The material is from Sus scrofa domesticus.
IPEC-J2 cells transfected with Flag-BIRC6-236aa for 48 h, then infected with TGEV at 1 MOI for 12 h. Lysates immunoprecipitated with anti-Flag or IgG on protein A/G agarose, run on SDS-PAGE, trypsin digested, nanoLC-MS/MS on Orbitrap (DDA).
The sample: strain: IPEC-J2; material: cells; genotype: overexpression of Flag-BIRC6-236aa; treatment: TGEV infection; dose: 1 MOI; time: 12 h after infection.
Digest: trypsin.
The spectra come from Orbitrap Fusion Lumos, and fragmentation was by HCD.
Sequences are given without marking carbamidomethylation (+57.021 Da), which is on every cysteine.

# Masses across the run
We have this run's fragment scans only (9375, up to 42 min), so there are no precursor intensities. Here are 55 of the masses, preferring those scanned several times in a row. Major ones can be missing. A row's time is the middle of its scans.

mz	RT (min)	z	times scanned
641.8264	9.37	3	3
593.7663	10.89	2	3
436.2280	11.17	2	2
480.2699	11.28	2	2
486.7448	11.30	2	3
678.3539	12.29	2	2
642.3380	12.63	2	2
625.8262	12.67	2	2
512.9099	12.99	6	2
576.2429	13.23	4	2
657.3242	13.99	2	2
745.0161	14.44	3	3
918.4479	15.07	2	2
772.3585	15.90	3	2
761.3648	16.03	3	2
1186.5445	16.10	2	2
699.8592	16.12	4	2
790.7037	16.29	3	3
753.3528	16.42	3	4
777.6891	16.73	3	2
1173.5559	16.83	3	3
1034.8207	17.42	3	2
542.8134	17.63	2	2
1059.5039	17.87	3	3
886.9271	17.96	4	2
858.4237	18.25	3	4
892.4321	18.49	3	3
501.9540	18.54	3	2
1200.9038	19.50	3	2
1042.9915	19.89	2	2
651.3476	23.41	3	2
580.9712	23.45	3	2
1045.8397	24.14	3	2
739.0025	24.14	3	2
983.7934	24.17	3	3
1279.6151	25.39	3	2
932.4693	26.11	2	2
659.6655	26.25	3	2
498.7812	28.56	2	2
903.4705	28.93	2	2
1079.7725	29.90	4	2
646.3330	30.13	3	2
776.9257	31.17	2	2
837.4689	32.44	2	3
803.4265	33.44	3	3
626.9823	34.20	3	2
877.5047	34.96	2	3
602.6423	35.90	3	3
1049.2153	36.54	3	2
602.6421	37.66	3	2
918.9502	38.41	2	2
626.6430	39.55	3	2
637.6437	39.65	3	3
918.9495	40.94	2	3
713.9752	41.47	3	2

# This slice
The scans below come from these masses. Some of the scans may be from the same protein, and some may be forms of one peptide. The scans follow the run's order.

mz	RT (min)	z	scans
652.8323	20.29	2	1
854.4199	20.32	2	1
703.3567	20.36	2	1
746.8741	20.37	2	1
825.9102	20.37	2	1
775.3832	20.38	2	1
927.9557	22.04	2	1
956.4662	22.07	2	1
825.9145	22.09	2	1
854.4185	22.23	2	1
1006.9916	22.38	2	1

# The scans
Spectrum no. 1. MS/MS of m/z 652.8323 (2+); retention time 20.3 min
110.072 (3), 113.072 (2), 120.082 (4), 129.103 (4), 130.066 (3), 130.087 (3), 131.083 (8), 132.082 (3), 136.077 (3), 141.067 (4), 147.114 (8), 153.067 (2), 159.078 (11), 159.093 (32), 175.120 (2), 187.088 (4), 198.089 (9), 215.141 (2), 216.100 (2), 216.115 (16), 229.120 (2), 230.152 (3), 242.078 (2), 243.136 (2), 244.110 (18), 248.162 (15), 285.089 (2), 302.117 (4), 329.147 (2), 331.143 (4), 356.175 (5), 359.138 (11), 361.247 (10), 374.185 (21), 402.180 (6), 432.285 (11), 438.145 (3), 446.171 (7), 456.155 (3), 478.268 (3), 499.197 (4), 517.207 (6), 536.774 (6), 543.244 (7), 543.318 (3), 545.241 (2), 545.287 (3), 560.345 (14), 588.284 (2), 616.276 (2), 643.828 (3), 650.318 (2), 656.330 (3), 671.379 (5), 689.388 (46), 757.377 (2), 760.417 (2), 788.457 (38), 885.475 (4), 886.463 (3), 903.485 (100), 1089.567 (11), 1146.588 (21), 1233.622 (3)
Fragment annotation: y8 = 903.49 | y6 = 689.39 | y7 = 788.46 | imm. W = 159.09 | y10 = 1146.59 | a4 = 374.19 | internal GW = 244.11 | internal GW-28 = 216.12 | y2 = 248.16 | y5 = 560.35 | b2 = 159.08 | y9 = 1089.57 | internal GWD = 359.14 | y4 = 432.29 | y3 = 361.25 | b3-18 = 198.09 | a2 = 131.08 | y1 = 147.11 | internal SGWD = 446.17 | y9-17^2+ = 536.77 | b5 = 517.21 | b4 = 402.18 | y6-18 = 671.38 | b5-18 = 499.20 | y8-18 = 885.48 | internal WD = 302.12 | y1-18 = 129.10 | b2-18 = 141.07 | internal SGW = 331.14 | y8-17 = 886.46 | y11 = 1233.62 | y9^2+ = 545.29 | y1-17 = 130.09 | precursor-18^2+ = 643.83 | y5-17 = 543.32 | y2-18 = 230.15 | internal LT = 215.14 | b6 = 616.28 | b3 = 216.10 | a6 = 588.28 | internal EQA = 329.15 | internal VE = 229.12
Best match: ASGWDVEQALTK
Est. probability: 99%
Could also be: -
From: Dual E2 ubiquitin-conjugating enzyme/E3 ubiquitin-protein ligase BIRC6 (A0A4X1TAP8)

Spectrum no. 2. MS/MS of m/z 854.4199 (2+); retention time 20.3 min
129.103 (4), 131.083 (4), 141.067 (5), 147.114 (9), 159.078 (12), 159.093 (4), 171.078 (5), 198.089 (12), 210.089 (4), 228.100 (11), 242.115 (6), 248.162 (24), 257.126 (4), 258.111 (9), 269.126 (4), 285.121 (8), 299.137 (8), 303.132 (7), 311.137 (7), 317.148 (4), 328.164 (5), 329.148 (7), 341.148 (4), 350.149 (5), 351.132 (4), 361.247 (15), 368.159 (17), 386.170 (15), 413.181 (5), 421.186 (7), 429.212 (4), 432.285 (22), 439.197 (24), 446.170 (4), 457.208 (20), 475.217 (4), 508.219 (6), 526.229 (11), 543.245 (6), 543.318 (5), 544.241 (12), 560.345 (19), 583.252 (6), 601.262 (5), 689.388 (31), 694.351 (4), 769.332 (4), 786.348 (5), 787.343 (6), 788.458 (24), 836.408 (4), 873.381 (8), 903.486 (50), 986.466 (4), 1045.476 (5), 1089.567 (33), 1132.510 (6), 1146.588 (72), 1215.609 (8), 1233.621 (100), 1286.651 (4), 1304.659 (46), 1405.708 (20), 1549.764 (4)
Against scan 1, the neutral mass is about 403.18 Da heavier. Recurring here: that scan's y4, y5, y6, y7, y8, y9, y10 and y11.
Fragment annotation: y11 = 1233.62 | y10 = 1146.59 | y8 = 903.49 | y12 = 1304.66 | y9 = 1089.57 | y6 = 689.39 | y2 = 248.16 | y7 = 788.46 | y4 = 432.29 | b6-18 = 457.21 | y13 = 1405.71 | y5 = 560.35 | b5-18 = 386.17 | y3 = 361.25 | b3-18 = 198.09 | b2 = 159.08 | b7-18 = 544.24 | internal EQ = 258.11 | y1 = 147.11 | b4-18 = 285.12 | y11-18 = 1215.61 | b4 = 303.13 | internal EQA = 329.15 | internal EQA-18 = 311.14 | b9-18 = 787.34 | y5-17 = 543.32 | b8-18 = 601.26 | b2-18 = 141.07 | imm. W = 159.09 | y1-18 = 129.10 | y12-18 = 1286.65 | a2 = 131.08 | y13-18^2+ = 694.35 | internal SGWD = 446.17 | internal GSTA = 317.15 | b6 = 475.22 | y15 = 1549.76
Best match: GTGSTASGWDVEQALTK
Est. probability: 99%
Could also be: -
From: Dual E2 ubiquitin-conjugating enzyme/E3 ubiquitin-protein ligase BIRC6 (A0A4X1TAP8)

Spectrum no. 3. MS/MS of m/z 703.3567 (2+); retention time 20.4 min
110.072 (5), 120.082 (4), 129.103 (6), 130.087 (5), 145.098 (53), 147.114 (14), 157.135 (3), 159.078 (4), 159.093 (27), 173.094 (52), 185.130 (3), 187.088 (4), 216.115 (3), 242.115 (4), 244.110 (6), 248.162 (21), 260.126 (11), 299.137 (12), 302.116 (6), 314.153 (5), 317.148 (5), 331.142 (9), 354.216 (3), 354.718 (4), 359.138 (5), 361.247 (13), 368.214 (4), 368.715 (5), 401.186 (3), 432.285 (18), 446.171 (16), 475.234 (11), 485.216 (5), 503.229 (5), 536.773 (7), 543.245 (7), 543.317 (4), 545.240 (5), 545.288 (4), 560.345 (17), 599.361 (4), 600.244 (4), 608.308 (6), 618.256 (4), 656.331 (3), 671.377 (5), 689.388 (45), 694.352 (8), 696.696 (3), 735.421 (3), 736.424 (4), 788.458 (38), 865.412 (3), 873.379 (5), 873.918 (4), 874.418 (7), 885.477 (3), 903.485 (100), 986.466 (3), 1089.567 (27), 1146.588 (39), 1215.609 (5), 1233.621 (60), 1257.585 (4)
Compared with scan 1, this peptide measures about 101.05 Da heavier. The peaks in common include scan 1's y5, y6, y7, y8, y9, y9^2+, y10 and y11. Moved by the same mass: that scan's b2 to 260.13 (b3 here), b3 to 317.15 (b4 here), b4 to 503.23 (b5 here), b5 to 618.26 (b6 here).
Fragment annotation: y8 = 903.49 | y11 = 1233.62 | a2 = 145.10 | b2 = 173.09 | y6 = 689.39 | y10 = 1146.59 | y7 = 788.46 | y9 = 1089.57 | imm. W = 159.09 | y2 = 248.16 | y4 = 432.29 | y5 = 560.35 | internal SGWD = 446.17 | y1 = 147.11 | y3 = 361.25 | b4-18 = 299.14 | a5 = 475.23 | b3 = 260.13 | internal SGW = 331.14 | precursor-18^2+ = 694.35 | y9-17^2+ = 536.77 | y1-18 = 129.10 | internal WD = 302.12 | internal GW = 244.11 | y11-18^2+ = 608.31 | b4 = 317.15 | b5-18 = 485.22 | b5 = 503.23 | internal GWD = 359.14 | y1-17 = 130.09 | y6-18 = 671.38 | y11-18 = 1215.61 | y9^2+ = 545.29 | y5-17 = 543.32 | b6 = 618.26 | b3-18 = 242.12 | internal AS = 159.08 | b6-18 = 600.24 | internal WDV = 401.19 | internal GW-28 = 216.12 | y8-18 = 885.48 | internal AL-28 = 157.14 | internal AL = 185.13
Best match: TASGWDVEQALTK
Est. probability: 99%
Could also be: -
From: Dual E2 ubiquitin-conjugating enzyme/E3 ubiquitin-protein ligase BIRC6 (A0A4X1TAP8)

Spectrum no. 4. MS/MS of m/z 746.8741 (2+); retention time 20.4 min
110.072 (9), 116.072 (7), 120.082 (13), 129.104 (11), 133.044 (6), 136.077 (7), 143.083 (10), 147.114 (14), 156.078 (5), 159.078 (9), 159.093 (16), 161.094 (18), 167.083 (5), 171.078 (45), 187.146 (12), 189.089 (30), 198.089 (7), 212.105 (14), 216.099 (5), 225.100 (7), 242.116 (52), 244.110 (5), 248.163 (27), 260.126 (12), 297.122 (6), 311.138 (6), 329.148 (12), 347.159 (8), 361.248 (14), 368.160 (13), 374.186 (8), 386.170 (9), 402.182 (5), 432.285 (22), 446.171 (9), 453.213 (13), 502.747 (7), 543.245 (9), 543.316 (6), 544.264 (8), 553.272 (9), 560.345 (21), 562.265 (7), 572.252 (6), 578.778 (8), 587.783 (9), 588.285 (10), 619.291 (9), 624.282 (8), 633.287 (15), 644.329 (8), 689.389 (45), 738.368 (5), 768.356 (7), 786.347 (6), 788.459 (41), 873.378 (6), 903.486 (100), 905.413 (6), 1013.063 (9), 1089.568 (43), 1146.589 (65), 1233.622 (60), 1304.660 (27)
Relative to scan 3, the neutral mass is about 87.03 Da heavier. The peaks in common include scan 3's y4, y5, y6, y7, y8, y9, y10 and y11. Moved by the same mass: that scan's b2 to 260.13 (b3 here), b3 to 347.16 (b4 here).
Fragment annotation: y8 = 903.49 | y10 = 1146.59 | y11 = 1233.62 | b3-18 = 242.12 | y6 = 689.39 | b2-18 = 171.08 | y9 = 1089.57 | y7 = 788.46 | b2 = 189.09 | y12 = 1304.66 | y2 = 248.16 | y4 = 432.29 | y5 = 560.35 | a2 = 161.09 | imm. W = 159.09 | y1 = 147.11 | y3 = 361.25 | b4-18 = 329.15 | b3 = 260.13 | y1-18 = 129.10 | b5-18 = 386.17 | internal SGWD = 446.17 | internal AS = 159.08 | b4 = 347.16 | internal ASG-18 = 198.09 | b8-18 = 786.35 | b6-18 = 572.25 | y5-17 = 543.32 | internal ASG = 216.10 | internal GW = 244.11 | internal ASGW = 402.18
Best match: STASGWDVEQALTK
Est. probability: 99%
Could also be: -
From: Dual E2 ubiquitin-conjugating enzyme/E3 ubiquitin-protein ligase BIRC6 (A0A4X1TAP8)

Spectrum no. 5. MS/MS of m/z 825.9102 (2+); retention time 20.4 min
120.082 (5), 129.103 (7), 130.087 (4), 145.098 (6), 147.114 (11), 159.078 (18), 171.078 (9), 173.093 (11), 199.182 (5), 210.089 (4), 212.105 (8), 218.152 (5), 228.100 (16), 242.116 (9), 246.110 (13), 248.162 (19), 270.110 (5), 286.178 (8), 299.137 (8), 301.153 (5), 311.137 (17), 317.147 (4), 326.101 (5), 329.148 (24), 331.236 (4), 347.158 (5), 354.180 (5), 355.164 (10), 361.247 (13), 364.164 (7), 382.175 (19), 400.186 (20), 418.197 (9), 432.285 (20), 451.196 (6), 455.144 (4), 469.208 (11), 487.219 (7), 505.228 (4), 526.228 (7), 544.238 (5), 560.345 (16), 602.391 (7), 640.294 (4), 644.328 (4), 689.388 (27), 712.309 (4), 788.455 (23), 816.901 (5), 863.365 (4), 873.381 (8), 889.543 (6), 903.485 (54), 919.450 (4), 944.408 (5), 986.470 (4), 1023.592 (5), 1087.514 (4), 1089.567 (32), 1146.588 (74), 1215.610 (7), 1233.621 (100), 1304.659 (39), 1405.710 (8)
Against scan 2, the neutral mass is about 57.02 Da lighter. Recurring here: scan 2's y6, y7, y8, y9, y10, y11, y12 and y13. Moved by the same mass: scan 2's b4 to 246.11 (b3 here), b6 to 418.20 (b5 here).
Fragment annotation: y11 = 1233.62 | y10 = 1146.59 | y8 = 903.49 | y12 = 1304.66 | y9 = 1089.57 | y6 = 689.39 | b4-18 = 329.15 | y7 = 788.46 | b5-18 = 400.19 | y4 = 432.29 | y2 = 248.16 | b2 = 159.08 | b3-18 = 228.10 | y5 = 560.35 | b3 = 246.11 | y3 = 361.25 | y1 = 147.11 | internal TA = 173.09 | b5 = 418.20 | y13 = 1405.71 | internal ALT = 286.18 | y1-18 = 129.10 | y11-18 = 1215.61 | b6-18 = 487.22 | internal TA-28 = 145.10 | b7-18 = 544.24 | b4 = 347.16 | precursor-18^2+ = 816.90 | b6 = 505.23 | y1-17 = 130.09 | b9 = 863.37 | internal GSTA = 317.15
Best match: TGSTASGWDVEQALTK
Est. probability: 99%
Could also be: -
From: Dual E2 ubiquitin-conjugating enzyme/E3 ubiquitin-protein ligase BIRC6 (A0A4X1TAP8)

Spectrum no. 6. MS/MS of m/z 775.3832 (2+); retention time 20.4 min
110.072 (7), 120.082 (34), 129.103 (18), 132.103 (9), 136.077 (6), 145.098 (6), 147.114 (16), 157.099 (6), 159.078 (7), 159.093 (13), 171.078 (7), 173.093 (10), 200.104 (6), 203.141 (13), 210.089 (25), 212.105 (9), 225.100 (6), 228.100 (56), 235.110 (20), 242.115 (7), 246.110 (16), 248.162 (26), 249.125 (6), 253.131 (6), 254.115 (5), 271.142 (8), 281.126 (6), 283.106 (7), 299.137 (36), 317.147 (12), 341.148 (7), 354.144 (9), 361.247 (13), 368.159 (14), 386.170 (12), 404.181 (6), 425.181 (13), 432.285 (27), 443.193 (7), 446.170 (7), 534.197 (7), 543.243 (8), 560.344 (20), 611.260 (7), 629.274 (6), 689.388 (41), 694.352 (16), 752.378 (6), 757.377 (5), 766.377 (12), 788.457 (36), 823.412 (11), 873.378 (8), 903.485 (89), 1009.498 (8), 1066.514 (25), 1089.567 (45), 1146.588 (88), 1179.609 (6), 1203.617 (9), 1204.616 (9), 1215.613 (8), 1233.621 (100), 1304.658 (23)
Compared with scan 4, this peptide measures about 57.02 Da heavier. The peaks in common include scan 4's y5, y6, y7, y8, y9, y10, y11 and y12. Shifted by that mass: that scan's b2 to 246.11 (b3 here), b3 to 317.15 (b4 here), b4 to 404.18 (b5 here).
Fragment annotation: y11 = 1233.62 | y8 = 903.49 | y10 = 1146.59 | b3-18 = 228.10 | y9 = 1089.57 | y6 = 689.39 | b4-18 = 299.14 | y7 = 788.46 | y4 = 432.29 | y2 = 248.16 | y12 = 1304.66 | y5 = 560.34 | y1-18 = 129.10 | y13-18^2+ = 694.35 | y1 = 147.11 | b3 = 246.11 | y3 = 361.25 | imm. W = 159.09 | b4 = 317.15 | precursor-18^2+ = 766.38 | b5-18 = 386.17 | internal TA = 173.09 | y11-18 = 1215.61 | internal SGWD = 446.17 | internal AS = 159.08 | b6-18 = 443.19 | b5 = 404.18 | internal TA-28 = 145.10 | b7-18 = 629.27 | internal QA = 200.10
Best match: GSTASGWDVEQALTK
Est. probability: 99%
Could also be: -
From: Dual E2 ubiquitin-conjugating enzyme/E3 ubiquitin-protein ligase BIRC6 (A0A4X1TAP8)

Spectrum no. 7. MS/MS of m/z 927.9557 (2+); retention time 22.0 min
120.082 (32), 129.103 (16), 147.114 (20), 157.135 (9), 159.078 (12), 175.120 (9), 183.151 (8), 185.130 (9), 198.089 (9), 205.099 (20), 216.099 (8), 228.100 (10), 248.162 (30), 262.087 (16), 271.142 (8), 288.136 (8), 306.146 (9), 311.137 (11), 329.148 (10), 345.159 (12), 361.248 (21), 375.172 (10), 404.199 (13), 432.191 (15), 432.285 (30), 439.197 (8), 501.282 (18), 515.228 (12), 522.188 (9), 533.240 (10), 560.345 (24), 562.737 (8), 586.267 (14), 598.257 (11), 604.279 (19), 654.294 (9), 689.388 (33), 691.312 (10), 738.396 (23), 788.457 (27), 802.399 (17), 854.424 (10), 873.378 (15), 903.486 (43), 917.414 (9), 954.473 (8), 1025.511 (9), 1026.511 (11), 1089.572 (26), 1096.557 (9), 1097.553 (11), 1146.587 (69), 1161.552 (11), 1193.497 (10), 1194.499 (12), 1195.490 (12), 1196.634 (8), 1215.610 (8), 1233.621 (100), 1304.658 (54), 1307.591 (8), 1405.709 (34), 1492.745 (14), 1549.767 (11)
Against scan 2, the neutral mass is about 147.07 Da heavier. The peaks in common include scan 2's y7, y8, y9, y10, y11, y12, y13 and y15. Shifted by that mass: scan 2's b2 to 306.15 (b3 here).
Fragment annotation: y11 = 1233.62 | y10 = 1146.59 | y12 = 1304.66 | y8 = 903.49 | y13 = 1405.71 | y6 = 689.39 | imm. F = 120.08 | y2 = 248.16 | y4 = 432.29 | y7 = 788.46 | y9 = 1089.57 | y5 = 560.35 | y3 = 361.25 | b2 = 205.10 | y1 = 147.11 | b7-18 = 604.28 | y1-18 = 129.10 | b5-18 = 432.19 | y14 = 1492.75 | internal GT = 159.08 | b4-18 = 345.16 | internal EQA-18 = 311.14 | y15 = 1549.77 | y17^2+ = 854.42 | internal EQA = 329.15 | b6-18 = 533.24 | b8-18 = 691.31 | internal AL = 185.13 | internal AL-28 = 157.14 | internal GTG-18 = 198.09 | b3 = 306.15 | internal GTG = 216.10 | b3-18 = 288.14 | y11-18 = 1215.61
Best match: FGTGSTASGWDVEQALTK
Est. probability: 99%
Could also be: -
From: Dual E2 ubiquitin-conjugating enzyme/E3 ubiquitin-protein ligase BIRC6 (A0A4X1TAP8)

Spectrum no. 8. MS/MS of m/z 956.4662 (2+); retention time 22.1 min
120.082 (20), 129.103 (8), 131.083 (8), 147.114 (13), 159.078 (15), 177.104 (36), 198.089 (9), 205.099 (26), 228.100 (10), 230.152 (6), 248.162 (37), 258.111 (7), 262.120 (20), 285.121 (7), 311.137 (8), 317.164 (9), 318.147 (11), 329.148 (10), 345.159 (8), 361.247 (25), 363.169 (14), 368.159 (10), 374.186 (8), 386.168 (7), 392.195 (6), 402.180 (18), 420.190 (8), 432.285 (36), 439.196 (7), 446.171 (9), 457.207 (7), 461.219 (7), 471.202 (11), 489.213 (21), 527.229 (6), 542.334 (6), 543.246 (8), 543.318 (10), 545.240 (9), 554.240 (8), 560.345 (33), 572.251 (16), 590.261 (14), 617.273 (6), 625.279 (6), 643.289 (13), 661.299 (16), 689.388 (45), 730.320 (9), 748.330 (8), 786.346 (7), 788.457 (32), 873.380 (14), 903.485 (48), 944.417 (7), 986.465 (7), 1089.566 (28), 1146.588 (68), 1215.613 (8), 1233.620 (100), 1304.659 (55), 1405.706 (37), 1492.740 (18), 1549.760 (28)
Relative to scan 7, this peptide measures about 57.02 Da heavier. Recurring here: that scan's y8, y9, y10, y11, y12, y13, y14 and y15. Moved by the same mass: scan 7's b2 to 262.12 (b3 here), b3 to 363.17 (b4 here).
Fragment annotation: y11 = 1233.62 | y10 = 1146.59 | y12 = 1304.66 | y8 = 903.49 | y6 = 689.39 | y13 = 1405.71 | y2 = 248.16 | a2 = 177.10 | y4 = 432.29 | y5 = 560.35 | y7 = 788.46 | y9 = 1089.57 | y15 = 1549.76 | b2 = 205.10 | y3 = 361.25 | b6-18 = 489.21 | b3 = 262.12 | imm. F = 120.08 | y14 = 1492.74 | b5-18 = 402.18 | b8-18 = 661.30 | internal GT = 159.08 | b7-18 = 590.26 | b4 = 363.17 | y1 = 147.11 | y5-17 = 543.32 | internal EQA = 329.15 | internal SGWD = 446.17 | y11-18 = 1215.61 | y1-18 = 129.10 | b4-18 = 345.16 | b9-18 = 748.33 | internal EQA-18 = 311.14 | internal GT-28 = 131.08 | b5 = 420.19 | internal EQ = 258.11 | y2-18 = 230.15 | a5 = 392.20 | y5-18 = 542.33
Best match: GFGTGSTASGWDVEQALTK
Est. probability: 99%
Could also be: -
From: Dual E2 ubiquitin-conjugating enzyme/E3 ubiquitin-protein ligase BIRC6 (A0A4X1TAP8)

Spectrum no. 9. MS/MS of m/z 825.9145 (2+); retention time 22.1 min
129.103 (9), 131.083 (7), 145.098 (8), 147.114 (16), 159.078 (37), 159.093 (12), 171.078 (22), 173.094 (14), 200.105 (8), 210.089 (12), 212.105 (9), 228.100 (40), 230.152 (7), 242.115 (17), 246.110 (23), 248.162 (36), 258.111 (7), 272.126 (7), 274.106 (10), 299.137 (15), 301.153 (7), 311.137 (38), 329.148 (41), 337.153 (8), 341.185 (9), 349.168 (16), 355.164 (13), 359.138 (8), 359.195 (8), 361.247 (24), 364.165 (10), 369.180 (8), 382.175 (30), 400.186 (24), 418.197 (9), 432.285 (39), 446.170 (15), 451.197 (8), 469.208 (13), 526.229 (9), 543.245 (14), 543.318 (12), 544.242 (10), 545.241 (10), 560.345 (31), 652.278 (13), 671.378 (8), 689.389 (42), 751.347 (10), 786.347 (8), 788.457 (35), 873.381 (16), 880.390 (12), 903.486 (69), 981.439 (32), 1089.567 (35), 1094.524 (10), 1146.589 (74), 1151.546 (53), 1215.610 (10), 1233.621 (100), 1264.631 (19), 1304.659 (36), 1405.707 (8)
The same precursor as scan 5, but 2 min later. Shared peaks include scan 5's y6, y7, y8, y9, y10, y11, y12 and y13.
Fragment annotation: y11 = 1233.62 | y10 = 1146.59 | y8 = 903.49 | y6 = 689.39 | b4-18 = 329.15 | b3-18 = 228.10 | y4 = 432.29 | b2 = 159.08 | y12 = 1304.66 | y2 = 248.16 | y7 = 788.46 | y9 = 1089.57 | y5 = 560.35 | b5-18 = 400.19 | y3 = 361.25 | b3 = 246.11 | y1 = 147.11 | internal SGWD = 446.17 | internal TA = 173.09 | imm. W = 159.09 | y5-17 = 543.32 | y11-18 = 1215.61 | b7-18 = 544.24 | b5 = 418.20 | y1-18 = 129.10 | internal GWD = 359.14 | y6-18 = 671.38 | internal TA-28 = 145.10 | internal QA = 200.11 | y13 = 1405.71 | a2 = 131.08 | y2-18 = 230.15 | internal EQ = 258.11
Best match: TGSTASGWDVEQALTK
Est. probability: 99%
Could also be: -
From: Dual E2 ubiquitin-conjugating enzyme/E3 ubiquitin-protein ligase BIRC6 (A0A4X1TAP8)

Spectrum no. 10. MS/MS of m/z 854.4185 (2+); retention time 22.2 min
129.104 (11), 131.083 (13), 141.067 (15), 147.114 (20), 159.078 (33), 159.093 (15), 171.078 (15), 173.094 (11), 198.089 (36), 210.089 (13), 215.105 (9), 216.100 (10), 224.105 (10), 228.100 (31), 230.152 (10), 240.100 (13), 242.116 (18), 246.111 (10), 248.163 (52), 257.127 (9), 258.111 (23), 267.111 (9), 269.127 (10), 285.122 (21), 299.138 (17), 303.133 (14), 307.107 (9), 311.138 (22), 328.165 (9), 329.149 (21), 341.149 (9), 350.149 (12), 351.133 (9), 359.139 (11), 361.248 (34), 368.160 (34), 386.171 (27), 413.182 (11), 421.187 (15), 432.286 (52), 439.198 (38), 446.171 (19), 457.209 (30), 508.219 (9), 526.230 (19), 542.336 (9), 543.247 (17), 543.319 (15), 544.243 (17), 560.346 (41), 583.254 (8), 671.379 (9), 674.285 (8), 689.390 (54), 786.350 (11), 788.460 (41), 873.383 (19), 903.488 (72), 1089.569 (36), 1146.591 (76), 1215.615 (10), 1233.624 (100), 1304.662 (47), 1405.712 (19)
Same precursor as scan 2, but 2 min later. The peaks in common include that scan's y6, y7, y8, y9, y10, y11, y12 and y13.
Fragment annotation: y11 = 1233.62 | y10 = 1146.59 | y8 = 903.49 | y6 = 689.39 | y4 = 432.29 | y2 = 248.16 | y12 = 1304.66 | y7 = 788.46 | y5 = 560.35 | y9 = 1089.57 | b3-18 = 198.09 | y3 = 361.25 | b2 = 159.08 | internal TGS-18 = 228.10 | b6-18 = 457.21 | b5-18 = 386.17 | internal EQ = 258.11 | internal EQA-18 = 311.14 | b4-18 = 285.12 | internal EQA = 329.15 | y1 = 147.11 | y13 = 1405.71 | internal SGWD = 446.17 | b7-18 = 544.24 | y5-17 = 543.32 | imm. W = 159.09 | b2-18 = 141.07 | b4 = 303.13 | internal EQ-18 = 240.10 | a2 = 131.08 | internal GWD = 359.14 | y1-18 = 129.10 | internal TA = 173.09 | y2-18 = 230.15 | y11-18 = 1215.62 | internal TGS = 246.11 | b3 = 216.10 | y5-18 = 542.34 | internal DV = 215.11 | y6-18 = 671.38
Best match: GTGSTASGWDVEQALTK
Est. probability: 99%
Could also be: -
From: Dual E2 ubiquitin-conjugating enzyme/E3 ubiquitin-protein ligase BIRC6 (A0A4X1TAP8)

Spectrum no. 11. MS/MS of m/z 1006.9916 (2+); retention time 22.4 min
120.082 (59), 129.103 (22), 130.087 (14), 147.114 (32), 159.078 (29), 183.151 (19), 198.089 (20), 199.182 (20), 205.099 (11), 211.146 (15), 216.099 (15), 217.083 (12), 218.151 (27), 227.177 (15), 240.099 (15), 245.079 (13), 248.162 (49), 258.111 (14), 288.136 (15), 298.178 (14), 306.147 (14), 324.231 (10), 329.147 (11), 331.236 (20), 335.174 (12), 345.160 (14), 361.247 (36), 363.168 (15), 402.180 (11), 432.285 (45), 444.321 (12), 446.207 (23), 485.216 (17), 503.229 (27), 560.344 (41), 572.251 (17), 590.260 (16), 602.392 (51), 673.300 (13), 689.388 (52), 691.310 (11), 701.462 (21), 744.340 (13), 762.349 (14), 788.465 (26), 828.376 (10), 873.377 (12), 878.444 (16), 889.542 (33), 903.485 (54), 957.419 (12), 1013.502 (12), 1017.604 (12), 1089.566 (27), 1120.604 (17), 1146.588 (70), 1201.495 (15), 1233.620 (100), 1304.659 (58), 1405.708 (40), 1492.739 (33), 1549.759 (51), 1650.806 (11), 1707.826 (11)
Compared with scan 8, the neutral mass is about 101.05 Da heavier. Recurring here: scan 8's y8, y9, y10, y11, y12, y13, y14 and y15. Shifted by that mass: scan 8's b2 to 306.15 (b3 here), b3 to 363.17 (b4 here).
Fragment annotation: y11 = 1233.62 | y10 = 1146.59 | imm. F = 120.08 | y12 = 1304.66 | y8 = 903.49 | y6 = 689.39 | y15 = 1549.76 | y2 = 248.16 | y4 = 432.29 | y5 = 560.34 | y13 = 1405.71 | y3 = 361.25 | y14 = 1492.74 | y1 = 147.11 | b2 = 159.08 | b6-18 = 503.23 | y9 = 1089.57 | b5-18 = 446.21 | y1-18 = 129.10 | internal GTG-18 = 198.09 | b7-18 = 590.26 | b4 = 363.17 | internal GTG = 216.10 | internal EQ-18 = 240.10 | b3-18 = 288.14 | b3 = 306.15 | b9-18 = 762.35 | y1-17 = 130.09 | internal EQ = 258.11 | b4-18 = 345.16 | a4 = 335.17 | y17 = 1707.83 | internal GF = 205.10 | internal EQA = 329.15 | internal ASGW = 402.18 | y16 = 1650.81 | b8-18 = 691.31
Best match: TGFGTGSTASGWDVEQALTK
Est. probability: 99%
Could also be: -
From: Dual E2 ubiquitin-conjugating enzyme/E3 ubiquitin-protein ligase BIRC6 (A0A4X1TAP8)

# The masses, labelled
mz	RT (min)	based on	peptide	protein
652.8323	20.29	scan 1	ASGWDVEQALTK	Dual E2 ubiquitin-conjugating enzyme/E3 ubiquitin-protein ligase BIRC6 (A0A4X1TAP8)
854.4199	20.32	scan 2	GTGSTASGWDVEQALTK	Dual E2 ubiquitin-conjugating enzyme/E3 ubiquitin-protein ligase BIRC6 (A0A4X1TAP8)
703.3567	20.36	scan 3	TASGWDVEQALTK	Dual E2 ubiquitin-conjugating enzyme/E3 ubiquitin-protein ligase BIRC6 (A0A4X1TAP8)
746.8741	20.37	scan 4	STASGWDVEQALTK	Dual E2 ubiquitin-conjugating enzyme/E3 ubiquitin-protein ligase BIRC6 (A0A4X1TAP8)
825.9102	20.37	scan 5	TGSTASGWDVEQALTK	Dual E2 ubiquitin-conjugating enzyme/E3 ubiquitin-protein ligase BIRC6 (A0A4X1TAP8)
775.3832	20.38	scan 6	GSTASGWDVEQALTK	Dual E2 ubiquitin-conjugating enzyme/E3 ubiquitin-protein ligase BIRC6 (A0A4X1TAP8)
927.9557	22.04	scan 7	FGTGSTASGWDVEQALTK	Dual E2 ubiquitin-conjugating enzyme/E3 ubiquitin-protein ligase BIRC6 (A0A4X1TAP8)
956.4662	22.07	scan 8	GFGTGSTASGWDVEQALTK	Dual E2 ubiquitin-conjugating enzyme/E3 ubiquitin-protein ligase BIRC6 (A0A4X1TAP8)
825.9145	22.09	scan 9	TGSTASGWDVEQALTK	Dual E2 ubiquitin-conjugating enzyme/E3 ubiquitin-protein ligase BIRC6 (A0A4X1TAP8)
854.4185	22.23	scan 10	GTGSTASGWDVEQALTK	Dual E2 ubiquitin-conjugating enzyme/E3 ubiquitin-protein ligase BIRC6 (A0A4X1TAP8)
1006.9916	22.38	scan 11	TGFGTGSTASGWDVEQALTK	Dual E2 ubiquitin-conjugating enzyme/E3 ubiquitin-protein ligase BIRC6 (A0A4X1TAP8)

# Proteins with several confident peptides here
- Scans 1, 2, 3, 4, 5, 6, 7, 8, 9, 10 and 11: 9 peptides of Dual E2 ubiquitin-conjugating enzyme/E3 ubiquitin-protein ligase BIRC6 (A0A4X1TAP8). These scans cover residues 4324-4343 of its 4888 residues.